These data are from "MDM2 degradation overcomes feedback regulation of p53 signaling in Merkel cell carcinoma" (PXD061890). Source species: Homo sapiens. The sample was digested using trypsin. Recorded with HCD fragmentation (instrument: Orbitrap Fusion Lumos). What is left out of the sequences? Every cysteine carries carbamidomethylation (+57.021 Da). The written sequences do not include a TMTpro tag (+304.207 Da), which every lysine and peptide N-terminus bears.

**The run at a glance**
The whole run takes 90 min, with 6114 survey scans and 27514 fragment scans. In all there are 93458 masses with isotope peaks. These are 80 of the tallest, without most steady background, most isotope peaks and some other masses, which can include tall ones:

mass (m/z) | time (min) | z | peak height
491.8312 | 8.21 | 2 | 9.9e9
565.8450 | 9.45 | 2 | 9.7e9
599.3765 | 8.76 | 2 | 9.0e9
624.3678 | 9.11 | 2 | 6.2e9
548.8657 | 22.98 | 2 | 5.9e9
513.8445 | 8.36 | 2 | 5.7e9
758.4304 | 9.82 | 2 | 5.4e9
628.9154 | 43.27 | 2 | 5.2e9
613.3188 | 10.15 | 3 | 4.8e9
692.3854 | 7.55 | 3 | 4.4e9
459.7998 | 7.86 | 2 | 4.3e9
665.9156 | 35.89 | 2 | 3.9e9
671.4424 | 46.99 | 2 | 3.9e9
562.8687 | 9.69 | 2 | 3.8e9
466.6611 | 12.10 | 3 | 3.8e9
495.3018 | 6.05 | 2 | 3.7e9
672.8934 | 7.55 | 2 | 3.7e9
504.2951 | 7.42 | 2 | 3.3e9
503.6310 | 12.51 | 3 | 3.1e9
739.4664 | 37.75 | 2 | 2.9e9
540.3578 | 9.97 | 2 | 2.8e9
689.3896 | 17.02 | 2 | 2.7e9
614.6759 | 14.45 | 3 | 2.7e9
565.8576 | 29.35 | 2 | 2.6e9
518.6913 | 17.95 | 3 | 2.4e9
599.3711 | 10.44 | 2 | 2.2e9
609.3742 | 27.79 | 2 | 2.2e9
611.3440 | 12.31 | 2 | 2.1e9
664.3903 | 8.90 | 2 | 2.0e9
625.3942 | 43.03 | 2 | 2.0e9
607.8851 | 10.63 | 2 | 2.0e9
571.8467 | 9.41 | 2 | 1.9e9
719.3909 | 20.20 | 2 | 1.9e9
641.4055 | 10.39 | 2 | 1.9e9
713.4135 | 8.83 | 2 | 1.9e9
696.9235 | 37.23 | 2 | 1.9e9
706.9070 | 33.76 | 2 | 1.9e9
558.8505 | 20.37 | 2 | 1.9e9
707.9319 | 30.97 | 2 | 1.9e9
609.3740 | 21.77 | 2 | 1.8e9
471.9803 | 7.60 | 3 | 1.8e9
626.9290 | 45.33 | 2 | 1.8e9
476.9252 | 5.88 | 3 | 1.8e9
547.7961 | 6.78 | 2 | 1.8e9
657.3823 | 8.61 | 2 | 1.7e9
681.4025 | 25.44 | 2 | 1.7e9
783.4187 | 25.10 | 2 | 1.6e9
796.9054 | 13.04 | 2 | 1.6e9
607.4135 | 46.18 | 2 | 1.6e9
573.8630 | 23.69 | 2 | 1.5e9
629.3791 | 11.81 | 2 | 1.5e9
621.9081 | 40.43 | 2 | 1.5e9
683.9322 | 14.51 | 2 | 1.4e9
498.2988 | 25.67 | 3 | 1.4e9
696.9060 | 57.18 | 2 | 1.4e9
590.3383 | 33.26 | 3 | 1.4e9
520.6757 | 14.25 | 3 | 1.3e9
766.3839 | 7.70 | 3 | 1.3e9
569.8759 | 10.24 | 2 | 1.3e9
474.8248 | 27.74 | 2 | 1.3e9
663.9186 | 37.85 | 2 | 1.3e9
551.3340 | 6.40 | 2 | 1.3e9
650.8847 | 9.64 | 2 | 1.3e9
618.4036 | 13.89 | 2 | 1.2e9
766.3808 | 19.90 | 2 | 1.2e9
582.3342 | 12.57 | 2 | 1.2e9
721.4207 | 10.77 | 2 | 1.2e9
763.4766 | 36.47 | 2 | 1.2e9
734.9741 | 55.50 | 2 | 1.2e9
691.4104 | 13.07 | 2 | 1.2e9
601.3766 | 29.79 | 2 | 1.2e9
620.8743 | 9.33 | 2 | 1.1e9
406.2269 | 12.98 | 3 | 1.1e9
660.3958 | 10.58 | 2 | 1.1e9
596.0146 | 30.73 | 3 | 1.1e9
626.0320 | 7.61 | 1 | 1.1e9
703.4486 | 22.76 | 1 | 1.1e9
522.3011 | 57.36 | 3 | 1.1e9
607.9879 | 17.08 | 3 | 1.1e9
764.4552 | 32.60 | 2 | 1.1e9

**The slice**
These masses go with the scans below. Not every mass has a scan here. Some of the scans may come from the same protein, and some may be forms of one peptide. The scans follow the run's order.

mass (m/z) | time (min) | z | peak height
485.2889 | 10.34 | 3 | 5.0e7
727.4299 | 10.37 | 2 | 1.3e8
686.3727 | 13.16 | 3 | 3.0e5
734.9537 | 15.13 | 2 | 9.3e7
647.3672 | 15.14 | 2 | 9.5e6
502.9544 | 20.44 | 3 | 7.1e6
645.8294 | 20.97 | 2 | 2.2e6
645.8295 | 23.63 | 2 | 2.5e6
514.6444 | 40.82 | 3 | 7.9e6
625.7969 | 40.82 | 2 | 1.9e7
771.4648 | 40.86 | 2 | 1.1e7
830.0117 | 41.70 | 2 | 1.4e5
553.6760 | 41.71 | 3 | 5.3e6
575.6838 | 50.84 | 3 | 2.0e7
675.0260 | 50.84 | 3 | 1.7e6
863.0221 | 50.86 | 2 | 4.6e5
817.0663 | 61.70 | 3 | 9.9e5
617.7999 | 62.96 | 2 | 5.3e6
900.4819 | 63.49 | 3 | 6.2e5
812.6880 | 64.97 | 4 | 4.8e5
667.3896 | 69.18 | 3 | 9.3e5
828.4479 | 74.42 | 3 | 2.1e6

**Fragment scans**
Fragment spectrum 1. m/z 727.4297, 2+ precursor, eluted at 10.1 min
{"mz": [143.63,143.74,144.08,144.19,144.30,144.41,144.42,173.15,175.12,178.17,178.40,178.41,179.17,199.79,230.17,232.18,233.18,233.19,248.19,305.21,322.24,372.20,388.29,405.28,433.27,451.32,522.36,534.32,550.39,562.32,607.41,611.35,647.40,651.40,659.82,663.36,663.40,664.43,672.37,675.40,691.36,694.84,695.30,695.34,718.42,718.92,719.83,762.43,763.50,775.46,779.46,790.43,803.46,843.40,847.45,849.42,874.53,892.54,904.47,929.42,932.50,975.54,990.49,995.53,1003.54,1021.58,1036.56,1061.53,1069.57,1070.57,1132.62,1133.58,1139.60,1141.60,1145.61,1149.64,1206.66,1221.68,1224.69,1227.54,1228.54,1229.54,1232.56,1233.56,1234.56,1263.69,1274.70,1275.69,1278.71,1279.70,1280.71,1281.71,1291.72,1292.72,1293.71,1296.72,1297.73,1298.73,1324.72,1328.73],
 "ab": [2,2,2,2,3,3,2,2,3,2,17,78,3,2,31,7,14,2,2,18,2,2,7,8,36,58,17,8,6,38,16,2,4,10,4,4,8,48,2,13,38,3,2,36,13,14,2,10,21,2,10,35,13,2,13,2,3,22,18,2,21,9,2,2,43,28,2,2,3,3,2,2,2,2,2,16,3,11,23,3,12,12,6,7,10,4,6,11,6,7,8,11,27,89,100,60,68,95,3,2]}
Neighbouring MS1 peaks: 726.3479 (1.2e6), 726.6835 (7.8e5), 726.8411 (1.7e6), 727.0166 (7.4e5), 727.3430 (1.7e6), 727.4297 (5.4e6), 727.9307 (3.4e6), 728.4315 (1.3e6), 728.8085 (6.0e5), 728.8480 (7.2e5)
Peak annotations:
y1	451.32
y2	550.39
y3	607.41
y4	664.43
y5	763.50
y6	892.54
y7	1021.58
b1	433.27
b2	562.32
b3	691.36
b4	790.43
b5	847.45
b6	904.47
b7	1003.54
y4-NH3	647.40
y6-H2O	874.53
a1	405.28
a2	534.32
a3	663.36
a4	762.43
a7	975.54
parent-H2O 2+	718.42
parent-NH3 2+	718.92
cleaved tag	305.21
Call: QEEVGGVK [99%]
Protein: Retinoic acid-induced protein 1 (RAI1, Q7Z5J4)

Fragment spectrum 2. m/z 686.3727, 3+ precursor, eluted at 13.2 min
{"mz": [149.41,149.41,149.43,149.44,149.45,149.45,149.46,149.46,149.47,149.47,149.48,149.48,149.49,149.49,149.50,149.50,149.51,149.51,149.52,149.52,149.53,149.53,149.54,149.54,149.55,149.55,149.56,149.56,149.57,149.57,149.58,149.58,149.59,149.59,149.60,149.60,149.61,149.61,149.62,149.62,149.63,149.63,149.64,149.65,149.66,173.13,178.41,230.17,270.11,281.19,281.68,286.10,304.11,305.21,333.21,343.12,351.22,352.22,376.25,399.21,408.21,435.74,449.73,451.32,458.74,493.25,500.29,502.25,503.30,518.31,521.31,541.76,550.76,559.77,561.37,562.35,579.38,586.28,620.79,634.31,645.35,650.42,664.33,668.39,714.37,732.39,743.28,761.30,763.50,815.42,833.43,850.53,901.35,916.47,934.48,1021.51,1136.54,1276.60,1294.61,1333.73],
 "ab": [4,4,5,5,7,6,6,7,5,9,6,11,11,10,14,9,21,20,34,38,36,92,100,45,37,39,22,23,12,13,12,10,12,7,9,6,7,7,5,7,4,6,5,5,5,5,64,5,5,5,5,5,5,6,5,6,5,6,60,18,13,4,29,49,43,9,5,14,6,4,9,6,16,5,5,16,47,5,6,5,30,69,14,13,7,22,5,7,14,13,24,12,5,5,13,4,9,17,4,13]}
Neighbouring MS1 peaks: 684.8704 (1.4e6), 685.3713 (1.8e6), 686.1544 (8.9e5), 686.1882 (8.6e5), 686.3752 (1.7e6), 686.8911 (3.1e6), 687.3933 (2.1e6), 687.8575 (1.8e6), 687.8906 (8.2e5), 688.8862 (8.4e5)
Peak annotations:
y1	451.32
y2	579.38
y3	650.42
y4	763.50
y5	850.53
b1	376.25
b4	645.35
b5	732.39
b6	833.43
b7	934.48
b8	1021.51
b9	1136.54
b11	1294.61
y2-H2O	561.37
y2-NH3	562.35
y2-NH3 2+	281.68
b5-H2O	714.37
b6-H2O	815.42
b7-H2O	916.47
b11-H2O	1276.60
internal PGD	270.11
internal DST-H2O	286.10
internal DST	304.11
cleaved tag	305.21
Call: APGDSTTSDASLAQK [99%]
Protein: Retinoic acid-induced protein 1 (RAI1, Q7Z5J4)

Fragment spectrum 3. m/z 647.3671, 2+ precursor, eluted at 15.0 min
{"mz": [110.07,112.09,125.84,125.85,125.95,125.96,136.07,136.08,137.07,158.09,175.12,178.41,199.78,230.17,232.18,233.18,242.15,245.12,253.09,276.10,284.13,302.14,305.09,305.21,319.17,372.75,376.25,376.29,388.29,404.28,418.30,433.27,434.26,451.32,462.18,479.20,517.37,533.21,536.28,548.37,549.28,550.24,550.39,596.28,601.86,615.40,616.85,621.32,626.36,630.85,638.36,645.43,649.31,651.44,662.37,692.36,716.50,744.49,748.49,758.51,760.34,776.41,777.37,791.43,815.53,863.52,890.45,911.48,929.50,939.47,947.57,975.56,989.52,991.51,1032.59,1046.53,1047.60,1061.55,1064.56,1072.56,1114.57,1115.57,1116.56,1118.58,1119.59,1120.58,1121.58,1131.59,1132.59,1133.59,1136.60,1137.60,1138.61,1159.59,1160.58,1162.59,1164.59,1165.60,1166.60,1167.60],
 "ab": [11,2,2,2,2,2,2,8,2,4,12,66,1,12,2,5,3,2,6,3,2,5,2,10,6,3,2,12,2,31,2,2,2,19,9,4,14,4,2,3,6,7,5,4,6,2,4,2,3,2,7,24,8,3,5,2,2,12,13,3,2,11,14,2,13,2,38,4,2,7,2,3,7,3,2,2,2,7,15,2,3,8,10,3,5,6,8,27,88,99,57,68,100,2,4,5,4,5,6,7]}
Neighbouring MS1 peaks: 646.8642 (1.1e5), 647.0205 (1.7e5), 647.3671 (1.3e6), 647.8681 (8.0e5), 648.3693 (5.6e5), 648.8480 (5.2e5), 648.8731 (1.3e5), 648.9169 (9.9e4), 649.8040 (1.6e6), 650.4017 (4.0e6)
Peak annotations:
y1	175.12
y3	319.17
y4	479.20
y5	550.24
y6	649.31
y7	777.37
y8	890.45
b1	404.28
b2	517.37
b3	645.43
b4	744.49
b5	815.53
b6	975.56
b7	1032.59
y1-NH3	158.09
y2-NH3	245.12
y3-NH3	302.14
y4-NH3	462.18
y5-NH3	533.21
y7-NH3	760.34
a1	376.29
a4	716.50
a6	947.57
parent-H2O 2+	638.36
internal CGS	305.09
R-NH3 immonium	112.09
cleaved tag	305.21
Call: VIQVACGSR [99%]
Protein: E3 ubiquitin-protein ligase HERC2 (HERC2, O95714)

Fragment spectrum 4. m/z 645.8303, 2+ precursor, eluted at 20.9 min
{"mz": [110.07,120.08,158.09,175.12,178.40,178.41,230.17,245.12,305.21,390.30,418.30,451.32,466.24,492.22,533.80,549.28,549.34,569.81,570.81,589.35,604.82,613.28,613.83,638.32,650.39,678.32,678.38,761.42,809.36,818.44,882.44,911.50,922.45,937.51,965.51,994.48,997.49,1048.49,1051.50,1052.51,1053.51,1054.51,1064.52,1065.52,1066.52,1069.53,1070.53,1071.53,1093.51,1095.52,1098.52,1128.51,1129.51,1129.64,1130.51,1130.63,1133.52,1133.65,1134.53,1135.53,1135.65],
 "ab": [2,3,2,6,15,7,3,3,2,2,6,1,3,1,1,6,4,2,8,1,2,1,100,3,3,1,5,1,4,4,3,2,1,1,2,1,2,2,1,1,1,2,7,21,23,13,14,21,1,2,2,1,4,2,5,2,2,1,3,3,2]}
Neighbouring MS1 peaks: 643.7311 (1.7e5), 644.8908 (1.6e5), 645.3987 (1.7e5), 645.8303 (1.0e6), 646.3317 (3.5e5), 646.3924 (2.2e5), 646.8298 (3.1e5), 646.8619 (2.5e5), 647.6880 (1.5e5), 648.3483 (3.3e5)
Peak annotations:
y1	175.12
y4	466.24
y5	613.28
b1	418.30
b2	549.34
b3	678.38
b5	882.44
y1-NH3	158.09
y2-NH3	245.12
y5-CH4SO	549.28
y6-CH4SO	678.32
y7-CH4SO	809.36
b4-CH4SO	761.42
b5-CH4SO	818.44
b6-CH4SO	965.51
b7-H2O	1098.52
a1	390.30
a3	650.39
parent-CH4SO 2+	613.83
F immonium	120.08
cleaved tag	305.21
Call: LMEM(+15.99)GFSR [90%]
Protein: E3 ubiquitin-protein ligase HERC2 (HERC2, O95714) (or a close relative)

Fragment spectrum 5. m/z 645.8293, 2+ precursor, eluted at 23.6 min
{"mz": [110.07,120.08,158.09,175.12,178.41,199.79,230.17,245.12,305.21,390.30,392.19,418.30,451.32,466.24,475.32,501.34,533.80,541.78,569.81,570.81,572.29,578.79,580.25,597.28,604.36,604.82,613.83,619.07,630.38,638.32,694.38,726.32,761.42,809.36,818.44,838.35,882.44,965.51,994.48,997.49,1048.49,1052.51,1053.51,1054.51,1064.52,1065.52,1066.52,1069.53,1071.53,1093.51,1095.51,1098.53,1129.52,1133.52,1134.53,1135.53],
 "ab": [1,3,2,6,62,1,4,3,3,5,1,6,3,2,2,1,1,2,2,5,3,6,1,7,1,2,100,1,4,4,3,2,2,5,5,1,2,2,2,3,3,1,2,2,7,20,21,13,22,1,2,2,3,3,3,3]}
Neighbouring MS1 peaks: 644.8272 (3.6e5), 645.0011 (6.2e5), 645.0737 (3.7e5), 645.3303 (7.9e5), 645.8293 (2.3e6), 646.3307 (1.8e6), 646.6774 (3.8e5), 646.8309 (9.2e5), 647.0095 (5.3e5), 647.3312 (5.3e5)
Same precursor as scan 4, but 3 min later. A modification may sit on another residue here, which would move the fragments between the two sites. Shared peaks include scan 4's b1, b5, y1 and y4.
Peak annotations:
y1	175.12
y4	466.24
y5	597.28
y6	726.32
b1	418.30
b3	694.38
b5	882.44
y1-NH3	158.09
y2-NH3	245.12
y3-NH3	392.19
y5-NH3	580.25
y7-CH4SO	809.36
b2-CH4SO	501.34
b3-CH4SO	630.38
b4-CH4SO	761.42
b5-CH4SO	818.44
b6-CH4SO	965.51
b7-H2O	1098.53
a1	390.30
parent-CH4SO 2+	613.83
F immonium	120.08
cleaved tag	305.21
Call: LM(+15.99)EMGFSR [90%]
Protein: E3 ubiquitin-protein ligase HERC2 (HERC2, O95714) (or a close relative)

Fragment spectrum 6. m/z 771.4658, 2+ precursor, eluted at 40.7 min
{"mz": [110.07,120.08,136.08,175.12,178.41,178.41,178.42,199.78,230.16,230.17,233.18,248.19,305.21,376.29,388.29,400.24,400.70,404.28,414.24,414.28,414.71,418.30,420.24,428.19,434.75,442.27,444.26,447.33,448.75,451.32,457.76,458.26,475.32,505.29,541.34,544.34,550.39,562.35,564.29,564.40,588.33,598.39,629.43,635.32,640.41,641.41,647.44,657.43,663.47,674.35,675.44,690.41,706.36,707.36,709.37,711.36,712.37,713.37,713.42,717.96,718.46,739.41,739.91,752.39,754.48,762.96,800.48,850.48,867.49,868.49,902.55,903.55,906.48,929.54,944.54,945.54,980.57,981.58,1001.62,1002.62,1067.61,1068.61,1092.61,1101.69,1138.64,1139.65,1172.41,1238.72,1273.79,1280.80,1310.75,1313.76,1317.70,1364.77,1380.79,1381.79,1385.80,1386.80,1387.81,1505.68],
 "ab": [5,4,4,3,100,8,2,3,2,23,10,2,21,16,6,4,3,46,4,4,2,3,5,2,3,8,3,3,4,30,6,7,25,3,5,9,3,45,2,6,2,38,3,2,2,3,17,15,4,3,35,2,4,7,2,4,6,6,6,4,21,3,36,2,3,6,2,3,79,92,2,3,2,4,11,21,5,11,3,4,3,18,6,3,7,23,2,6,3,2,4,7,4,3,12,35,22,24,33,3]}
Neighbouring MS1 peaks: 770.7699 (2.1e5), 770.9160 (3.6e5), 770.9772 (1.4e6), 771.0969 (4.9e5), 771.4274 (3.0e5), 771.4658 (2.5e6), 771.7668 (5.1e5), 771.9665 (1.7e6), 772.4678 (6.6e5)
Peak annotations:
y1	451.32
y2	598.39
y3	713.42
y5	867.49
y6	980.57
y7	1067.61
y8	1138.64
b1	404.28
b2	475.32
b3	562.35
b4	675.44
b7	944.54
b3-H2O	544.34
b4-H2O	657.43
b5-H2O	754.48
a1	376.29
a2	447.33
a4	647.44
F immonium	120.08
cleaved tag	305.21
Call: VASLPGDFK [99%]
Protein: Retinoic acid-induced protein 1 (RAI1, Q7Z5J4)

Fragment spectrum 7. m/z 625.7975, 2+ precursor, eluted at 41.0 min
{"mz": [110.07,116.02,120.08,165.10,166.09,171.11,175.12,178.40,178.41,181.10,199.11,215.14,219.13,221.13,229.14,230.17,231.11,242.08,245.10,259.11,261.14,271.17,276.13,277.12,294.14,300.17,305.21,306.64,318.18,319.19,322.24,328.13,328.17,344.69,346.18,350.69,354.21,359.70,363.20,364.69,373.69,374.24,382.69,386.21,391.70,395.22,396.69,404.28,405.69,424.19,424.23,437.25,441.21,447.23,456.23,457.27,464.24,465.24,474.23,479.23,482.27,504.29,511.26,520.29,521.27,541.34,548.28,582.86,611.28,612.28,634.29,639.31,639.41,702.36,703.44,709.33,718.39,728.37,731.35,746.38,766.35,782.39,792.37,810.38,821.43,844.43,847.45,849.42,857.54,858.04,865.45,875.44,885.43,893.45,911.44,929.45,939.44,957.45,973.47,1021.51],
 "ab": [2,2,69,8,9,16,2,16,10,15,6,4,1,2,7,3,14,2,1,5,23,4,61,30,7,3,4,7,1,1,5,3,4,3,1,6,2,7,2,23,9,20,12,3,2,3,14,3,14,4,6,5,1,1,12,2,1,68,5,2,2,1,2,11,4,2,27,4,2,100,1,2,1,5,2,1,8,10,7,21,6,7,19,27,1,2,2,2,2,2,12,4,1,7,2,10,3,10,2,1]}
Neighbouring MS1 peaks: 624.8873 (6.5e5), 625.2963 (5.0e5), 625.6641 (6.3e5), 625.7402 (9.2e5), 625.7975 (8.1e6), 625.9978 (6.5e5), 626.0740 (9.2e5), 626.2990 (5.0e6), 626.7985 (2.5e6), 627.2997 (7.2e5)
Peak annotations:
y1	166.09
y2	294.14
y3	441.21
y5	639.31
b1	465.24
b2	612.28
b3	709.33
b4	810.38
b5	957.45
y2-H2O	276.13
y2-NH3	277.12
y3-NH3	424.19
b2-CH4SO	548.28
b4-CH4SO	746.38
b4-H2O	792.37
b5-CH4SO	893.45
b5-H2O	939.44
b6-CH4SO	1021.51
a1	437.25
a4	782.39
a5	929.45
internal PTF-H2O	328.17
internal PTF	346.18
internal PTFQ	474.23
F immonium	120.08
cleaved tag	305.21
Call: CM(+15.99)PTFQF [99%]
Protein: Thioredoxin (TXN, P10599)

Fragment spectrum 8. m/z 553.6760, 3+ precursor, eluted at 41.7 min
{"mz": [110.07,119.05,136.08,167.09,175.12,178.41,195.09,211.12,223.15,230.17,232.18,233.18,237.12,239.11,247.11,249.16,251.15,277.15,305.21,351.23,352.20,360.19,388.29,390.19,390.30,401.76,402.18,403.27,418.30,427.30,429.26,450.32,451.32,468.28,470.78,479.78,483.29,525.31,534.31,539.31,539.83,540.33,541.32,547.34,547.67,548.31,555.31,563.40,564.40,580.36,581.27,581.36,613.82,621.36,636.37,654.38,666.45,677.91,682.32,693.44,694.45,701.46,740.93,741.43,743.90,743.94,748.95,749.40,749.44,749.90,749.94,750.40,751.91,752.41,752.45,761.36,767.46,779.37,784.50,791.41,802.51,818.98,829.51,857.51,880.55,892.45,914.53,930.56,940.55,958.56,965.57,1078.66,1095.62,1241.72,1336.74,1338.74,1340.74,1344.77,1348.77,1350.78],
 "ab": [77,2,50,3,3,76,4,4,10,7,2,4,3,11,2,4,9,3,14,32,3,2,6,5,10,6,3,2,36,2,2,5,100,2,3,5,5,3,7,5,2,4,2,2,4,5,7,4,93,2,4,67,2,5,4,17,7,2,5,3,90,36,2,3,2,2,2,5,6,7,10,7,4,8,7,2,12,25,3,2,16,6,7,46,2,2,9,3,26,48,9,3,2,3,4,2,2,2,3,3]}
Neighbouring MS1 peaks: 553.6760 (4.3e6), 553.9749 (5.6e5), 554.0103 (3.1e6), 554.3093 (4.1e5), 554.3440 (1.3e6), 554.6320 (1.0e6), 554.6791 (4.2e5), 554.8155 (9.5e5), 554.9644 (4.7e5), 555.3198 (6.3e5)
Peak annotations:
y1	451.32
y2	564.40
y3	701.46
y3 2+	351.23
y4	802.51
y4 2+	401.76
y5	965.57
y5 2+	483.29
y6	1078.66
y6 2+	539.83
y7	1241.72
y7 2+	621.36
b1	418.30
b2	581.36
b3	694.45
b4	857.51
b5	958.56
b6	1095.62
b6 2+	548.31
y4-H2O	784.50
b5-H2O	940.55
b6-H2O 2+	539.31
a1	390.30
a3	666.45
a4	829.51
a5	930.56
parent-H2O 3+	547.67
internal TH-CO	211.12
internal HL-CO	223.15
internal TH	239.11
internal YL-CO	249.16
internal HL	251.15
internal YL	277.15
internal THL	352.20
internal YTH	402.18
H immonium	110.07
Y immonium	136.08
cleaved tag	305.21
Call: IYLYTHLK [99%]
Protein: Uncharacterized protein KIAA0513 (KIAA0513, O60268)

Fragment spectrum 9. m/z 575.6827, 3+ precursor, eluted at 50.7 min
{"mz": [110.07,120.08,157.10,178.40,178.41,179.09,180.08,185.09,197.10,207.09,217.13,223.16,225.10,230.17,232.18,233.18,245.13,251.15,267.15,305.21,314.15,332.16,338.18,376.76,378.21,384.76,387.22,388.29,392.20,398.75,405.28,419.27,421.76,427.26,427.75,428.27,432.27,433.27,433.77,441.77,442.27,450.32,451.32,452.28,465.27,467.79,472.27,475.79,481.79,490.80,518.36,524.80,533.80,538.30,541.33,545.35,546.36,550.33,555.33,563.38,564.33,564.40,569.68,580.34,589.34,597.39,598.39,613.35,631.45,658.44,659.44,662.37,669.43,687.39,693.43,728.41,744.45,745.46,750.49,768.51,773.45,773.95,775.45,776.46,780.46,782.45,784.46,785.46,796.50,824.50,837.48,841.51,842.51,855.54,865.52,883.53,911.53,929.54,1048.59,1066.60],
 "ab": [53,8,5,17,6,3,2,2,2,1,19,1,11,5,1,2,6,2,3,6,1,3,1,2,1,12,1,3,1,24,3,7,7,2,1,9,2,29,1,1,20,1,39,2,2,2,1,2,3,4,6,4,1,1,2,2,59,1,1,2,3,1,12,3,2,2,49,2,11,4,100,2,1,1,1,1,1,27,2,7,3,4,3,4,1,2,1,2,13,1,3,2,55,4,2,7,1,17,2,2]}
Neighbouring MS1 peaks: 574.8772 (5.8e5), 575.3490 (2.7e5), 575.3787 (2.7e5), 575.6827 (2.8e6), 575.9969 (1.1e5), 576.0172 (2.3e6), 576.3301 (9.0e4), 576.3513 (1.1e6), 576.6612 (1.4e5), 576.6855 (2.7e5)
Peak annotations:
y1	451.32
y2	598.39
y3	745.46
y4	842.51
y4 2+	421.76
y5	929.54
y5 2+	465.27
y6	1066.60
y6 2+	533.80
b1	433.27
b2	546.36
b3	659.44
b4	796.50
b4 2+	398.75
b5	883.53
b5 2+	442.27
b6 2+	490.80
b7 2+	564.33
y4-H2O	824.50
y5-H2O	911.53
y6-H2O	1048.59
y6-H2O 2+	524.80
b5-H2O	865.52
b6-H2O 2+	481.79
b7-H2O 2+	555.33
a1	405.28
a2	518.36
a3	631.45
a4	768.51
a5	855.54
parent-H2O 3+	569.68
internal SP-CO	157.10
internal SP	185.09
internal HS-CO	197.10
internal HS-H2O	207.09
internal PF-CO	217.13
internal LH-CO	223.16
internal HS	225.10
internal PF	245.13
internal LH	251.15
internal SPF-H2O	314.15
internal SPF	332.16
internal LHS	338.18
internal PFF	392.20
H immonium	110.07
F immonium	120.08
cleaved tag	305.21
Call: QLLHSPFFK [99%]
Protein: E3 ubiquitin-protein ligase HERC2 (HERC2, O95714)

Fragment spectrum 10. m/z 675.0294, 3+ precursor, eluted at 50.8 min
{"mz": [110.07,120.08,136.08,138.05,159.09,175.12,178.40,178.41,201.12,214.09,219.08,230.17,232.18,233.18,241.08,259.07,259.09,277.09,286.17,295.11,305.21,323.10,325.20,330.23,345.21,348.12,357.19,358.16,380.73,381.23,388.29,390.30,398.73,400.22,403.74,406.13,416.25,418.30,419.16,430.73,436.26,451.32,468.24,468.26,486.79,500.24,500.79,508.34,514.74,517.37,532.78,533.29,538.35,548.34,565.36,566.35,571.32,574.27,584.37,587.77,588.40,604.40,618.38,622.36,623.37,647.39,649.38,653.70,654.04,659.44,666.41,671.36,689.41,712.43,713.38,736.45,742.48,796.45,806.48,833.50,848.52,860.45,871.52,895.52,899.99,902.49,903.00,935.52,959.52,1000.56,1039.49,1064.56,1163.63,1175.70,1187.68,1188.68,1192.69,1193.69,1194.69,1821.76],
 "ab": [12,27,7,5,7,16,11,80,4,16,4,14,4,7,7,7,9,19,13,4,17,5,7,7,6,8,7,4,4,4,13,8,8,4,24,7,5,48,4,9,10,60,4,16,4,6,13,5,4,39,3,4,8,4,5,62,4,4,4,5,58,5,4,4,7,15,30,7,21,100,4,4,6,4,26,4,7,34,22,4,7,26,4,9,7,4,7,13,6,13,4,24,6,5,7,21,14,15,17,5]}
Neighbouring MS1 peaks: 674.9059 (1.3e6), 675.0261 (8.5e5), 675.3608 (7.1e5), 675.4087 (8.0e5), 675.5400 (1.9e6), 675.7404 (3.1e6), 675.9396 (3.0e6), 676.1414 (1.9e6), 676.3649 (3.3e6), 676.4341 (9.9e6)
Peak annotations:
y1	451.32
y2	566.35
y3	713.38
y3 2+	357.19
y4	860.45
y4 2+	430.73
y5	959.52
b1	418.30
b2	517.37
b3	588.40
b4	659.44
b5	806.48
b6	935.52
b7	1064.56
b8	1163.63
y2-H2O	548.34
y3-CH4SO	649.38
y3-CH4SO 2+	325.20
y4-CH4SO	796.45
y4-CH4SO 2+	398.73
y5-CH4SO	895.52
b5-CH4SO	742.48
b6-CH4SO	871.52
b7-CH4SO	1000.56
a1	390.30
internal AM(+15.99)	219.08
internal EE-H2O	241.08
internal M(+15.99)E-H2O	259.07
internal EE	259.09
internal M(+15.99)E	277.09
internal FM(+15.99)	295.11
internal AM(+15.99)E	348.12
internal EEV	358.16
internal M(+15.99)EE	406.13
internal AAM(+15.99)E	419.16
F immonium	120.08
cleaved tag	305.21
Call: LVAAM(+15.99)EEVFM(+15.99)DK [99%]
Protein: Deubiquitinating protein VCPIP1 (VCPIP1, Q96JH7)

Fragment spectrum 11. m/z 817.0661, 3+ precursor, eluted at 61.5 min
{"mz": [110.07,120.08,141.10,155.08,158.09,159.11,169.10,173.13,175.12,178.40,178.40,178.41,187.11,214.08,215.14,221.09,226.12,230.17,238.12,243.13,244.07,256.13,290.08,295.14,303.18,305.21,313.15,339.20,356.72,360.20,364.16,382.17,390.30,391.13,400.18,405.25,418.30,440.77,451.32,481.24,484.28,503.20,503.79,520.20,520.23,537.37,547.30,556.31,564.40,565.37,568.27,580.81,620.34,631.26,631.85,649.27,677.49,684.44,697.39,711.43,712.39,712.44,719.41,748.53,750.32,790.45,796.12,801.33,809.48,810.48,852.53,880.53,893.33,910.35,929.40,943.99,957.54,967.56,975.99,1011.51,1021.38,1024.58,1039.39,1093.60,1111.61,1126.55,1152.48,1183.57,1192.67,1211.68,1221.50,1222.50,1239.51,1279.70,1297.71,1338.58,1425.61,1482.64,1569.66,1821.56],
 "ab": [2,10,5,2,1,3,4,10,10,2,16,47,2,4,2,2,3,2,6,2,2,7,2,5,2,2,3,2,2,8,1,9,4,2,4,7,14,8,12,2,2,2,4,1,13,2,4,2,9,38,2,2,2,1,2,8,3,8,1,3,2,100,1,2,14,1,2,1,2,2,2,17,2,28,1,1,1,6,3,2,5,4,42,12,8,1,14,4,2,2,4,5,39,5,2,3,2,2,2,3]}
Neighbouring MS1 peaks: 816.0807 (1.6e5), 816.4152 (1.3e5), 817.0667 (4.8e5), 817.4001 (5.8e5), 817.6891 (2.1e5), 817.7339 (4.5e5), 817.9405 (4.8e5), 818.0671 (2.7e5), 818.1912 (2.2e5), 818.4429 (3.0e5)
Peak annotations:
y1	175.12
y2	303.18
y3	360.20
y4	520.23
y5	649.27
y6	750.32
y7	910.35
y8	1039.39
y8 2+	520.20
y9	1152.48
y10	1239.51
y11	1338.58
y12	1425.61
y13	1482.64
y14	1569.66
b1	418.30
b2	565.37
b3	712.44
b5	880.53
b6	967.56
b7	1024.58
b8	1111.61
b10	1297.71
y1-NH3	158.09
y4-NH3	503.20
y5-H2O	631.26
y7-NH3	893.33
y8-H2O	1021.38
y10-H2O	1221.50
b8-H2O	1093.60
b9-H2O	1192.67
b10-H2O	1279.70
a1	390.30
a2	537.37
a3	684.44
a5	852.53
internal PA-CO	141.10
internal SV-CO	159.11
internal PA	169.10
internal SV	187.11
internal IE-CO	215.14
internal PAS-H2O	238.12
internal IE	243.13
internal PAS	256.13
internal EC	290.08
internal PASG	313.15
internal ECT	391.13
internal PASGS	400.18
F immonium	120.08
cleaved tag	305.21
y10-H2O isotope	1222.50
Call: LFFPASGSVSIECTECGQR [99%]
Protein: Deubiquitinating protein VCPIP1 (VCPIP1, Q96JH7)

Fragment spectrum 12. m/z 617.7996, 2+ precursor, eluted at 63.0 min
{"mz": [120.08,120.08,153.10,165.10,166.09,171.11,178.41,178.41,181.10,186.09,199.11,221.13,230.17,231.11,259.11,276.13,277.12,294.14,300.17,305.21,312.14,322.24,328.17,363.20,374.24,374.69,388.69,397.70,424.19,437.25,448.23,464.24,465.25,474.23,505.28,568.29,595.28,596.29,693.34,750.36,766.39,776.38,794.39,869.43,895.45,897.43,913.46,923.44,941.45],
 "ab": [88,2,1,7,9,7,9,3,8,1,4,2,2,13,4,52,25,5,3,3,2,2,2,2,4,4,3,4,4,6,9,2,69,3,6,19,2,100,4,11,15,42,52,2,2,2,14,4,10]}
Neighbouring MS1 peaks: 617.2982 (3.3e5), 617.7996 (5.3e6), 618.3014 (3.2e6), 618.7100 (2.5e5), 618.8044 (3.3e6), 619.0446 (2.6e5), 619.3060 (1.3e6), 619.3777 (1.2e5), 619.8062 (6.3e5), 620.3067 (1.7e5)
Compared with scan 7, the neutral mass is about 16.00 Da lighter. The peaks in common include scan 7's b1, y1 and y2. Moved by the same mass: scan 7's b2 to 596.29, b3 to 693.34, b4 to 794.39, b5 to 941.45.
Peak annotations:
y1	166.09
y2	294.14
b1	465.25
b2	596.29
b3	693.34
b4	794.39
b5	941.45
y2-H2O	276.13
y2-NH3	277.12
y3-NH3	424.19
b4-H2O	776.38
b5-H2O	923.44
a1	437.25
a2	568.29
a4	766.39
a5	913.46
internal PT-CO	171.11
internal PT-H2O	181.10
internal PT	199.11
internal PTFQ	474.23
F immonium	120.08
cleaved tag	305.21
Call: CMPTFQF [99%]
Protein: Thioredoxin (TXN, P10599)

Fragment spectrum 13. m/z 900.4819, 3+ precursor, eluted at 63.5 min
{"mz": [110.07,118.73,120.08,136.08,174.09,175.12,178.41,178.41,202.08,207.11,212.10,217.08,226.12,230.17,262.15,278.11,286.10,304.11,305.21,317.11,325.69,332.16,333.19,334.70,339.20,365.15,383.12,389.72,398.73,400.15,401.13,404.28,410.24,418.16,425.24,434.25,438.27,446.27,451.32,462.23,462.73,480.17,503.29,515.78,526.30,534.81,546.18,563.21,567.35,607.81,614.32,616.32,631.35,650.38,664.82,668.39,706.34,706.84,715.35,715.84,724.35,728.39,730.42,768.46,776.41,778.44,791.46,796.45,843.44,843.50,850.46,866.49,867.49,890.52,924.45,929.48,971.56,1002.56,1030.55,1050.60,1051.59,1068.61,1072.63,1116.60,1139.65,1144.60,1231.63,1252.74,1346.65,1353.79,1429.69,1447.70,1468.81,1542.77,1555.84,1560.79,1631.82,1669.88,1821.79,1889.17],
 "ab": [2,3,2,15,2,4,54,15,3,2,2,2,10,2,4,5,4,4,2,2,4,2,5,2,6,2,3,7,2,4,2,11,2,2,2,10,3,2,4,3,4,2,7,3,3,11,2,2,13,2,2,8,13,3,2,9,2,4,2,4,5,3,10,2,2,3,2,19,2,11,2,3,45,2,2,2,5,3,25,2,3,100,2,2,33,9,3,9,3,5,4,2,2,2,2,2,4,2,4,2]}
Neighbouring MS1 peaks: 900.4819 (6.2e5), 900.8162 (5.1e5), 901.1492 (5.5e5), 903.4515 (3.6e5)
Peak annotations:
y1	175.12
y2	262.15
y3	333.19
y4	446.27
y5	503.29
y6	631.35
y7	730.42
y8	843.50
y9	971.56
y10	1068.61
y10 2+	534.81
y11	1139.65
y12	1252.74
y13	1353.79
y14	1468.81
y15	1555.84
y16	1669.88
b1	404.28
b2	567.35
b3	668.39
b4	796.45
b5	867.49
b6	1030.55
b7	1144.60
b8	1231.63
b9	1346.65
b10	1447.70
b11	1560.79
b12	1631.82
y6-NH3	614.32
y10-H2O	1050.60
y10-NH3	1051.59
y10-NH3 2+	526.30
b3-H2O	650.38
b5-NH3	850.46
b10-H2O	1429.69
b11-H2O	1542.77
a4	768.46
a6	1002.56
a7	1116.60
internal NS-CO	174.09
internal NS	202.08
internal DT	217.08
internal PQ	226.12
internal YN	278.11
internal SDT-H2O	286.10
internal SDT	304.11
internal NSD	317.11
internal PQL	339.20
internal YNS	365.15
internal LAPQ	410.24
internal NSDT	418.16
internal PQLV	438.27
internal YNSD	480.17
Y immonium	136.08
cleaved tag	305.21
Call: VYTQAYNSDTLAPQLVQGLASR [99%]
Protein: E3 ubiquitin-protein ligase HERC2 (HERC2, O95714)

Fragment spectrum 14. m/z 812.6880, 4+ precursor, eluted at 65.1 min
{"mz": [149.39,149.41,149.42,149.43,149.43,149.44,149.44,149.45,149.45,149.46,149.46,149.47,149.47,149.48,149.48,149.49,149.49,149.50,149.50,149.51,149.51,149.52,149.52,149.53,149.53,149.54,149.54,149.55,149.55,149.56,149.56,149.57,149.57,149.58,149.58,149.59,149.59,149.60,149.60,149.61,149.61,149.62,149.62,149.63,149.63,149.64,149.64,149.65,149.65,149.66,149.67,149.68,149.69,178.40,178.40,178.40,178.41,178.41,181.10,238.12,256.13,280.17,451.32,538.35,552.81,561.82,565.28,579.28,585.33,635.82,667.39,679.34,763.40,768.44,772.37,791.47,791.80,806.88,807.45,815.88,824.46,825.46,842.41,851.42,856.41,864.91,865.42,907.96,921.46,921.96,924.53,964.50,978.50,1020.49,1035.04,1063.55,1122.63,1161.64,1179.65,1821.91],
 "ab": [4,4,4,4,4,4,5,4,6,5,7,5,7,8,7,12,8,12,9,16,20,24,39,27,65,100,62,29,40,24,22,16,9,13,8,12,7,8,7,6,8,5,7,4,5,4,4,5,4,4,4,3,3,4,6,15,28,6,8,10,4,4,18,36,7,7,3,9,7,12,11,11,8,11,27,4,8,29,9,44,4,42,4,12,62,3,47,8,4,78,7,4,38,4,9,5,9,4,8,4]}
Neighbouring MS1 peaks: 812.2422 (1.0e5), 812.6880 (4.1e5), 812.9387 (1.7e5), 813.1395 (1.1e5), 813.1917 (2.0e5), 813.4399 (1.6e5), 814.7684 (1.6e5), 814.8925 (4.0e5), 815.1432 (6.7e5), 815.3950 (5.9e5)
Peak annotations:
y1	451.32
y2	538.35
y3	667.39
y4	768.44
y5	825.46
y6	924.53
y8	1122.63
y8 2+	561.82
y9	1179.65
b5	763.40
b7	1020.49
b8 2+	579.28
b9 2+	635.82
b10 2+	679.34
b12 2+	772.37
b13 2+	815.88
b14 2+	865.42
b15 2+	921.96
b16 2+	978.50
b17 2+	1035.04
b18 2+	1063.55
y5-H2O	807.45
y8-H2O 2+	552.81
y9-H2O	1161.64
b13-H2O 2+	806.88
b14-H2O 2+	856.41
internal GPT-H2O	238.12
internal GPT	256.13
Call: AGWGSPCHLSGESVILLGPTVGTESK [99%]
Protein: Retinoic acid-induced protein 1 (RAI1, Q7Z5J4)

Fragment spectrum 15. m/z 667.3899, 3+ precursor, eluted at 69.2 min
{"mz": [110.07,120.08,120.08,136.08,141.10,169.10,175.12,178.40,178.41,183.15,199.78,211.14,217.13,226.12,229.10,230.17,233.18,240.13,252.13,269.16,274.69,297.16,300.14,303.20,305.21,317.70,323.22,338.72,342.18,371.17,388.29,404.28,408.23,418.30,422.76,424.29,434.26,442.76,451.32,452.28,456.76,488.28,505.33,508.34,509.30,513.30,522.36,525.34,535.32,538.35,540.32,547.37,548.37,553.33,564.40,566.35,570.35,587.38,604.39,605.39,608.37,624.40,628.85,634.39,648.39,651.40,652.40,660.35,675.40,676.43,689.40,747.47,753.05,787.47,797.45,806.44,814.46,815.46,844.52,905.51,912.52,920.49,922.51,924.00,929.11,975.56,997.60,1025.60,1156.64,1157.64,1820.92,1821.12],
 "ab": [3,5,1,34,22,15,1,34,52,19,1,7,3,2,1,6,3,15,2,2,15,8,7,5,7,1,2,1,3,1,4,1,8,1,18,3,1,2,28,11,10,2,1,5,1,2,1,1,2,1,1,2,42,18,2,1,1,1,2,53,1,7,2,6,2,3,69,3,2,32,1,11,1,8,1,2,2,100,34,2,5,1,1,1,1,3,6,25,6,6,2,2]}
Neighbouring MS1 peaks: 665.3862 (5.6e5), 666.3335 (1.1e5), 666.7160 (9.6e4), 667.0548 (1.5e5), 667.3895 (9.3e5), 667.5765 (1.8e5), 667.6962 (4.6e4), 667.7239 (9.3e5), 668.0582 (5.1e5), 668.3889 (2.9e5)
Peak annotations:
y1	451.32
y2	548.37
y2 2+	274.69
y3	605.39
y3 2+	303.20
y4	676.43
y4 2+	338.72
y5	747.47
y6	844.52
y6 2+	422.76
y7	975.56
y7 2+	488.28
b1	452.28
b2	553.33
b3	652.40
b4	815.46
b5	912.52
b6	1025.60
b7	1156.64
y3-H2O	587.38
b2-H2O	535.32
b3-H2O	634.39
b4-H2O	797.45
a1	424.29
a2	525.34
a3	624.40
a4	787.47
a6	997.60
internal PA-CO	141.10
internal PA	169.10
internal PI-CO	183.15
internal PI	211.14
internal AGP	226.12
internal MP	229.10
internal PAA	240.13
internal PAAG	297.16
internal MPA	300.14
internal PIM	342.18
internal MPAA	371.17
F immonium	120.08
Y immonium	136.08
cleaved tag	305.21
b7 isotope	1157.64
Call: FTVYPIMPAAGPK [99%]
Protein: E3 ubiquitin-protein ligase HERC2 (HERC2, O95714)

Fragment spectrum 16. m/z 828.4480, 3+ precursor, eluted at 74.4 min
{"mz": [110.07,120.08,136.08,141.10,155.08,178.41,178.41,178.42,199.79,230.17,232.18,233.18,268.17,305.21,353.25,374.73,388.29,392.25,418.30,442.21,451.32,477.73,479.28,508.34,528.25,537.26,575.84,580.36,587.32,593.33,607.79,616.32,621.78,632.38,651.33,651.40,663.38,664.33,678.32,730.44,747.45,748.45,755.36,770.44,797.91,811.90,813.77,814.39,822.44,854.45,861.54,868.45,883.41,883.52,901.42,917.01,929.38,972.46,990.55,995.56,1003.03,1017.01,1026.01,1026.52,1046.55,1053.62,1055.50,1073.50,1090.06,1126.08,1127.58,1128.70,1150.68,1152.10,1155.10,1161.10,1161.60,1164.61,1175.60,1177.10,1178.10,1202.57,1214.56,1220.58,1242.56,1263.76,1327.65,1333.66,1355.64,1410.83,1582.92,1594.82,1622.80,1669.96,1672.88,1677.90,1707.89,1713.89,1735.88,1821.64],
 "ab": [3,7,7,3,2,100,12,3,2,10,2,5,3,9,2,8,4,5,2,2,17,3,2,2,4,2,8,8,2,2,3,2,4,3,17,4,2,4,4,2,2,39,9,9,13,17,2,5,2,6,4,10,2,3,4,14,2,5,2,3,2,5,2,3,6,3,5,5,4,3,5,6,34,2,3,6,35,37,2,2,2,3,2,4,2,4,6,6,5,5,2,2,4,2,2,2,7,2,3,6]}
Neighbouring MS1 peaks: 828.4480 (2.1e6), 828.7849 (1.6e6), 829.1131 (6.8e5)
Peak annotations: none made
Call: not identified

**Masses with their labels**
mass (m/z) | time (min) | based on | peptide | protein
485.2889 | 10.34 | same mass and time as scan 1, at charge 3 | QEEVGGVK | RAI1
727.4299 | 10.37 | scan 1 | QEEVGGVK | RAI1
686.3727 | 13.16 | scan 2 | APGDSTTSDASLAQK | RAI1
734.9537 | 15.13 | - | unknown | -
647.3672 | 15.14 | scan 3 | VIQVACGSR | HERC2
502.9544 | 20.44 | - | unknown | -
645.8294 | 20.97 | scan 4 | LMEM(+15.99)GFSR | HERC2 (or a close relative)
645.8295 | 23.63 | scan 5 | LM(+15.99)EMGFSR | HERC2 (or a close relative)
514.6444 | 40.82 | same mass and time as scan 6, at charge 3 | VASLPGDFK | RAI1
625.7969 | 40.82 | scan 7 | CM(+15.99)PTFQF | TXN
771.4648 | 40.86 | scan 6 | VASLPGDFK | RAI1
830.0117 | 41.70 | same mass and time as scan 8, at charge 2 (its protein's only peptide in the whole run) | IYLYTHLK | KIAA0513 (rests on one peptide)
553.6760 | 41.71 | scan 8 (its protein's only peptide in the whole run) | IYLYTHLK | KIAA0513 (rests on one peptide)
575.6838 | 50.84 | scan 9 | QLLHSPFFK | HERC2
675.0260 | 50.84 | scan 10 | LVAAM(+15.99)EEVFM(+15.99)DK | VCPIP1
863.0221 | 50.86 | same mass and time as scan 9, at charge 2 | QLLHSPFFK | HERC2
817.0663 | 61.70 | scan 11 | LFFPASGSVSIECTECGQR | VCPIP1
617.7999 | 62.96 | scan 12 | CMPTFQF | TXN
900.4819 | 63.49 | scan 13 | VYTQAYNSDTLAPQLVQGLASR | HERC2
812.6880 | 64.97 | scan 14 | AGWGSPCHLSGESVILLGPTVGTESK | RAI1
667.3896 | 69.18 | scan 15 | FTVYPIMPAAGPK | HERC2
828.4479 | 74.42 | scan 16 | unknown | -

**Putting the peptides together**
- Scans 1, 2, 6 and 14: 4 peptides of Retinoic acid-induced protein 1 (RAI1, Q7Z5J4). These scans cover residues 803-819, 912-937 and 961-975 of its 1906 residues.
- Scans 3, 4, 5, 9, 13 and 15: 5 peptides of E3 ubiquitin-protein ligase HERC2 (HERC2, O95714). These scans cover residues 472-493, 2465-2472, 3153-3161, 3704-3716 and 3840-3848 of its 4834 residues. 1 of the peptides could also come from a close relative.
- Scans 10 and 11: 2 peptides of Deubiquitinating protein VCPIP1 (VCPIP1, Q96JH7). These scans cover residues 58-76 and 413-424 of its 1222 residues.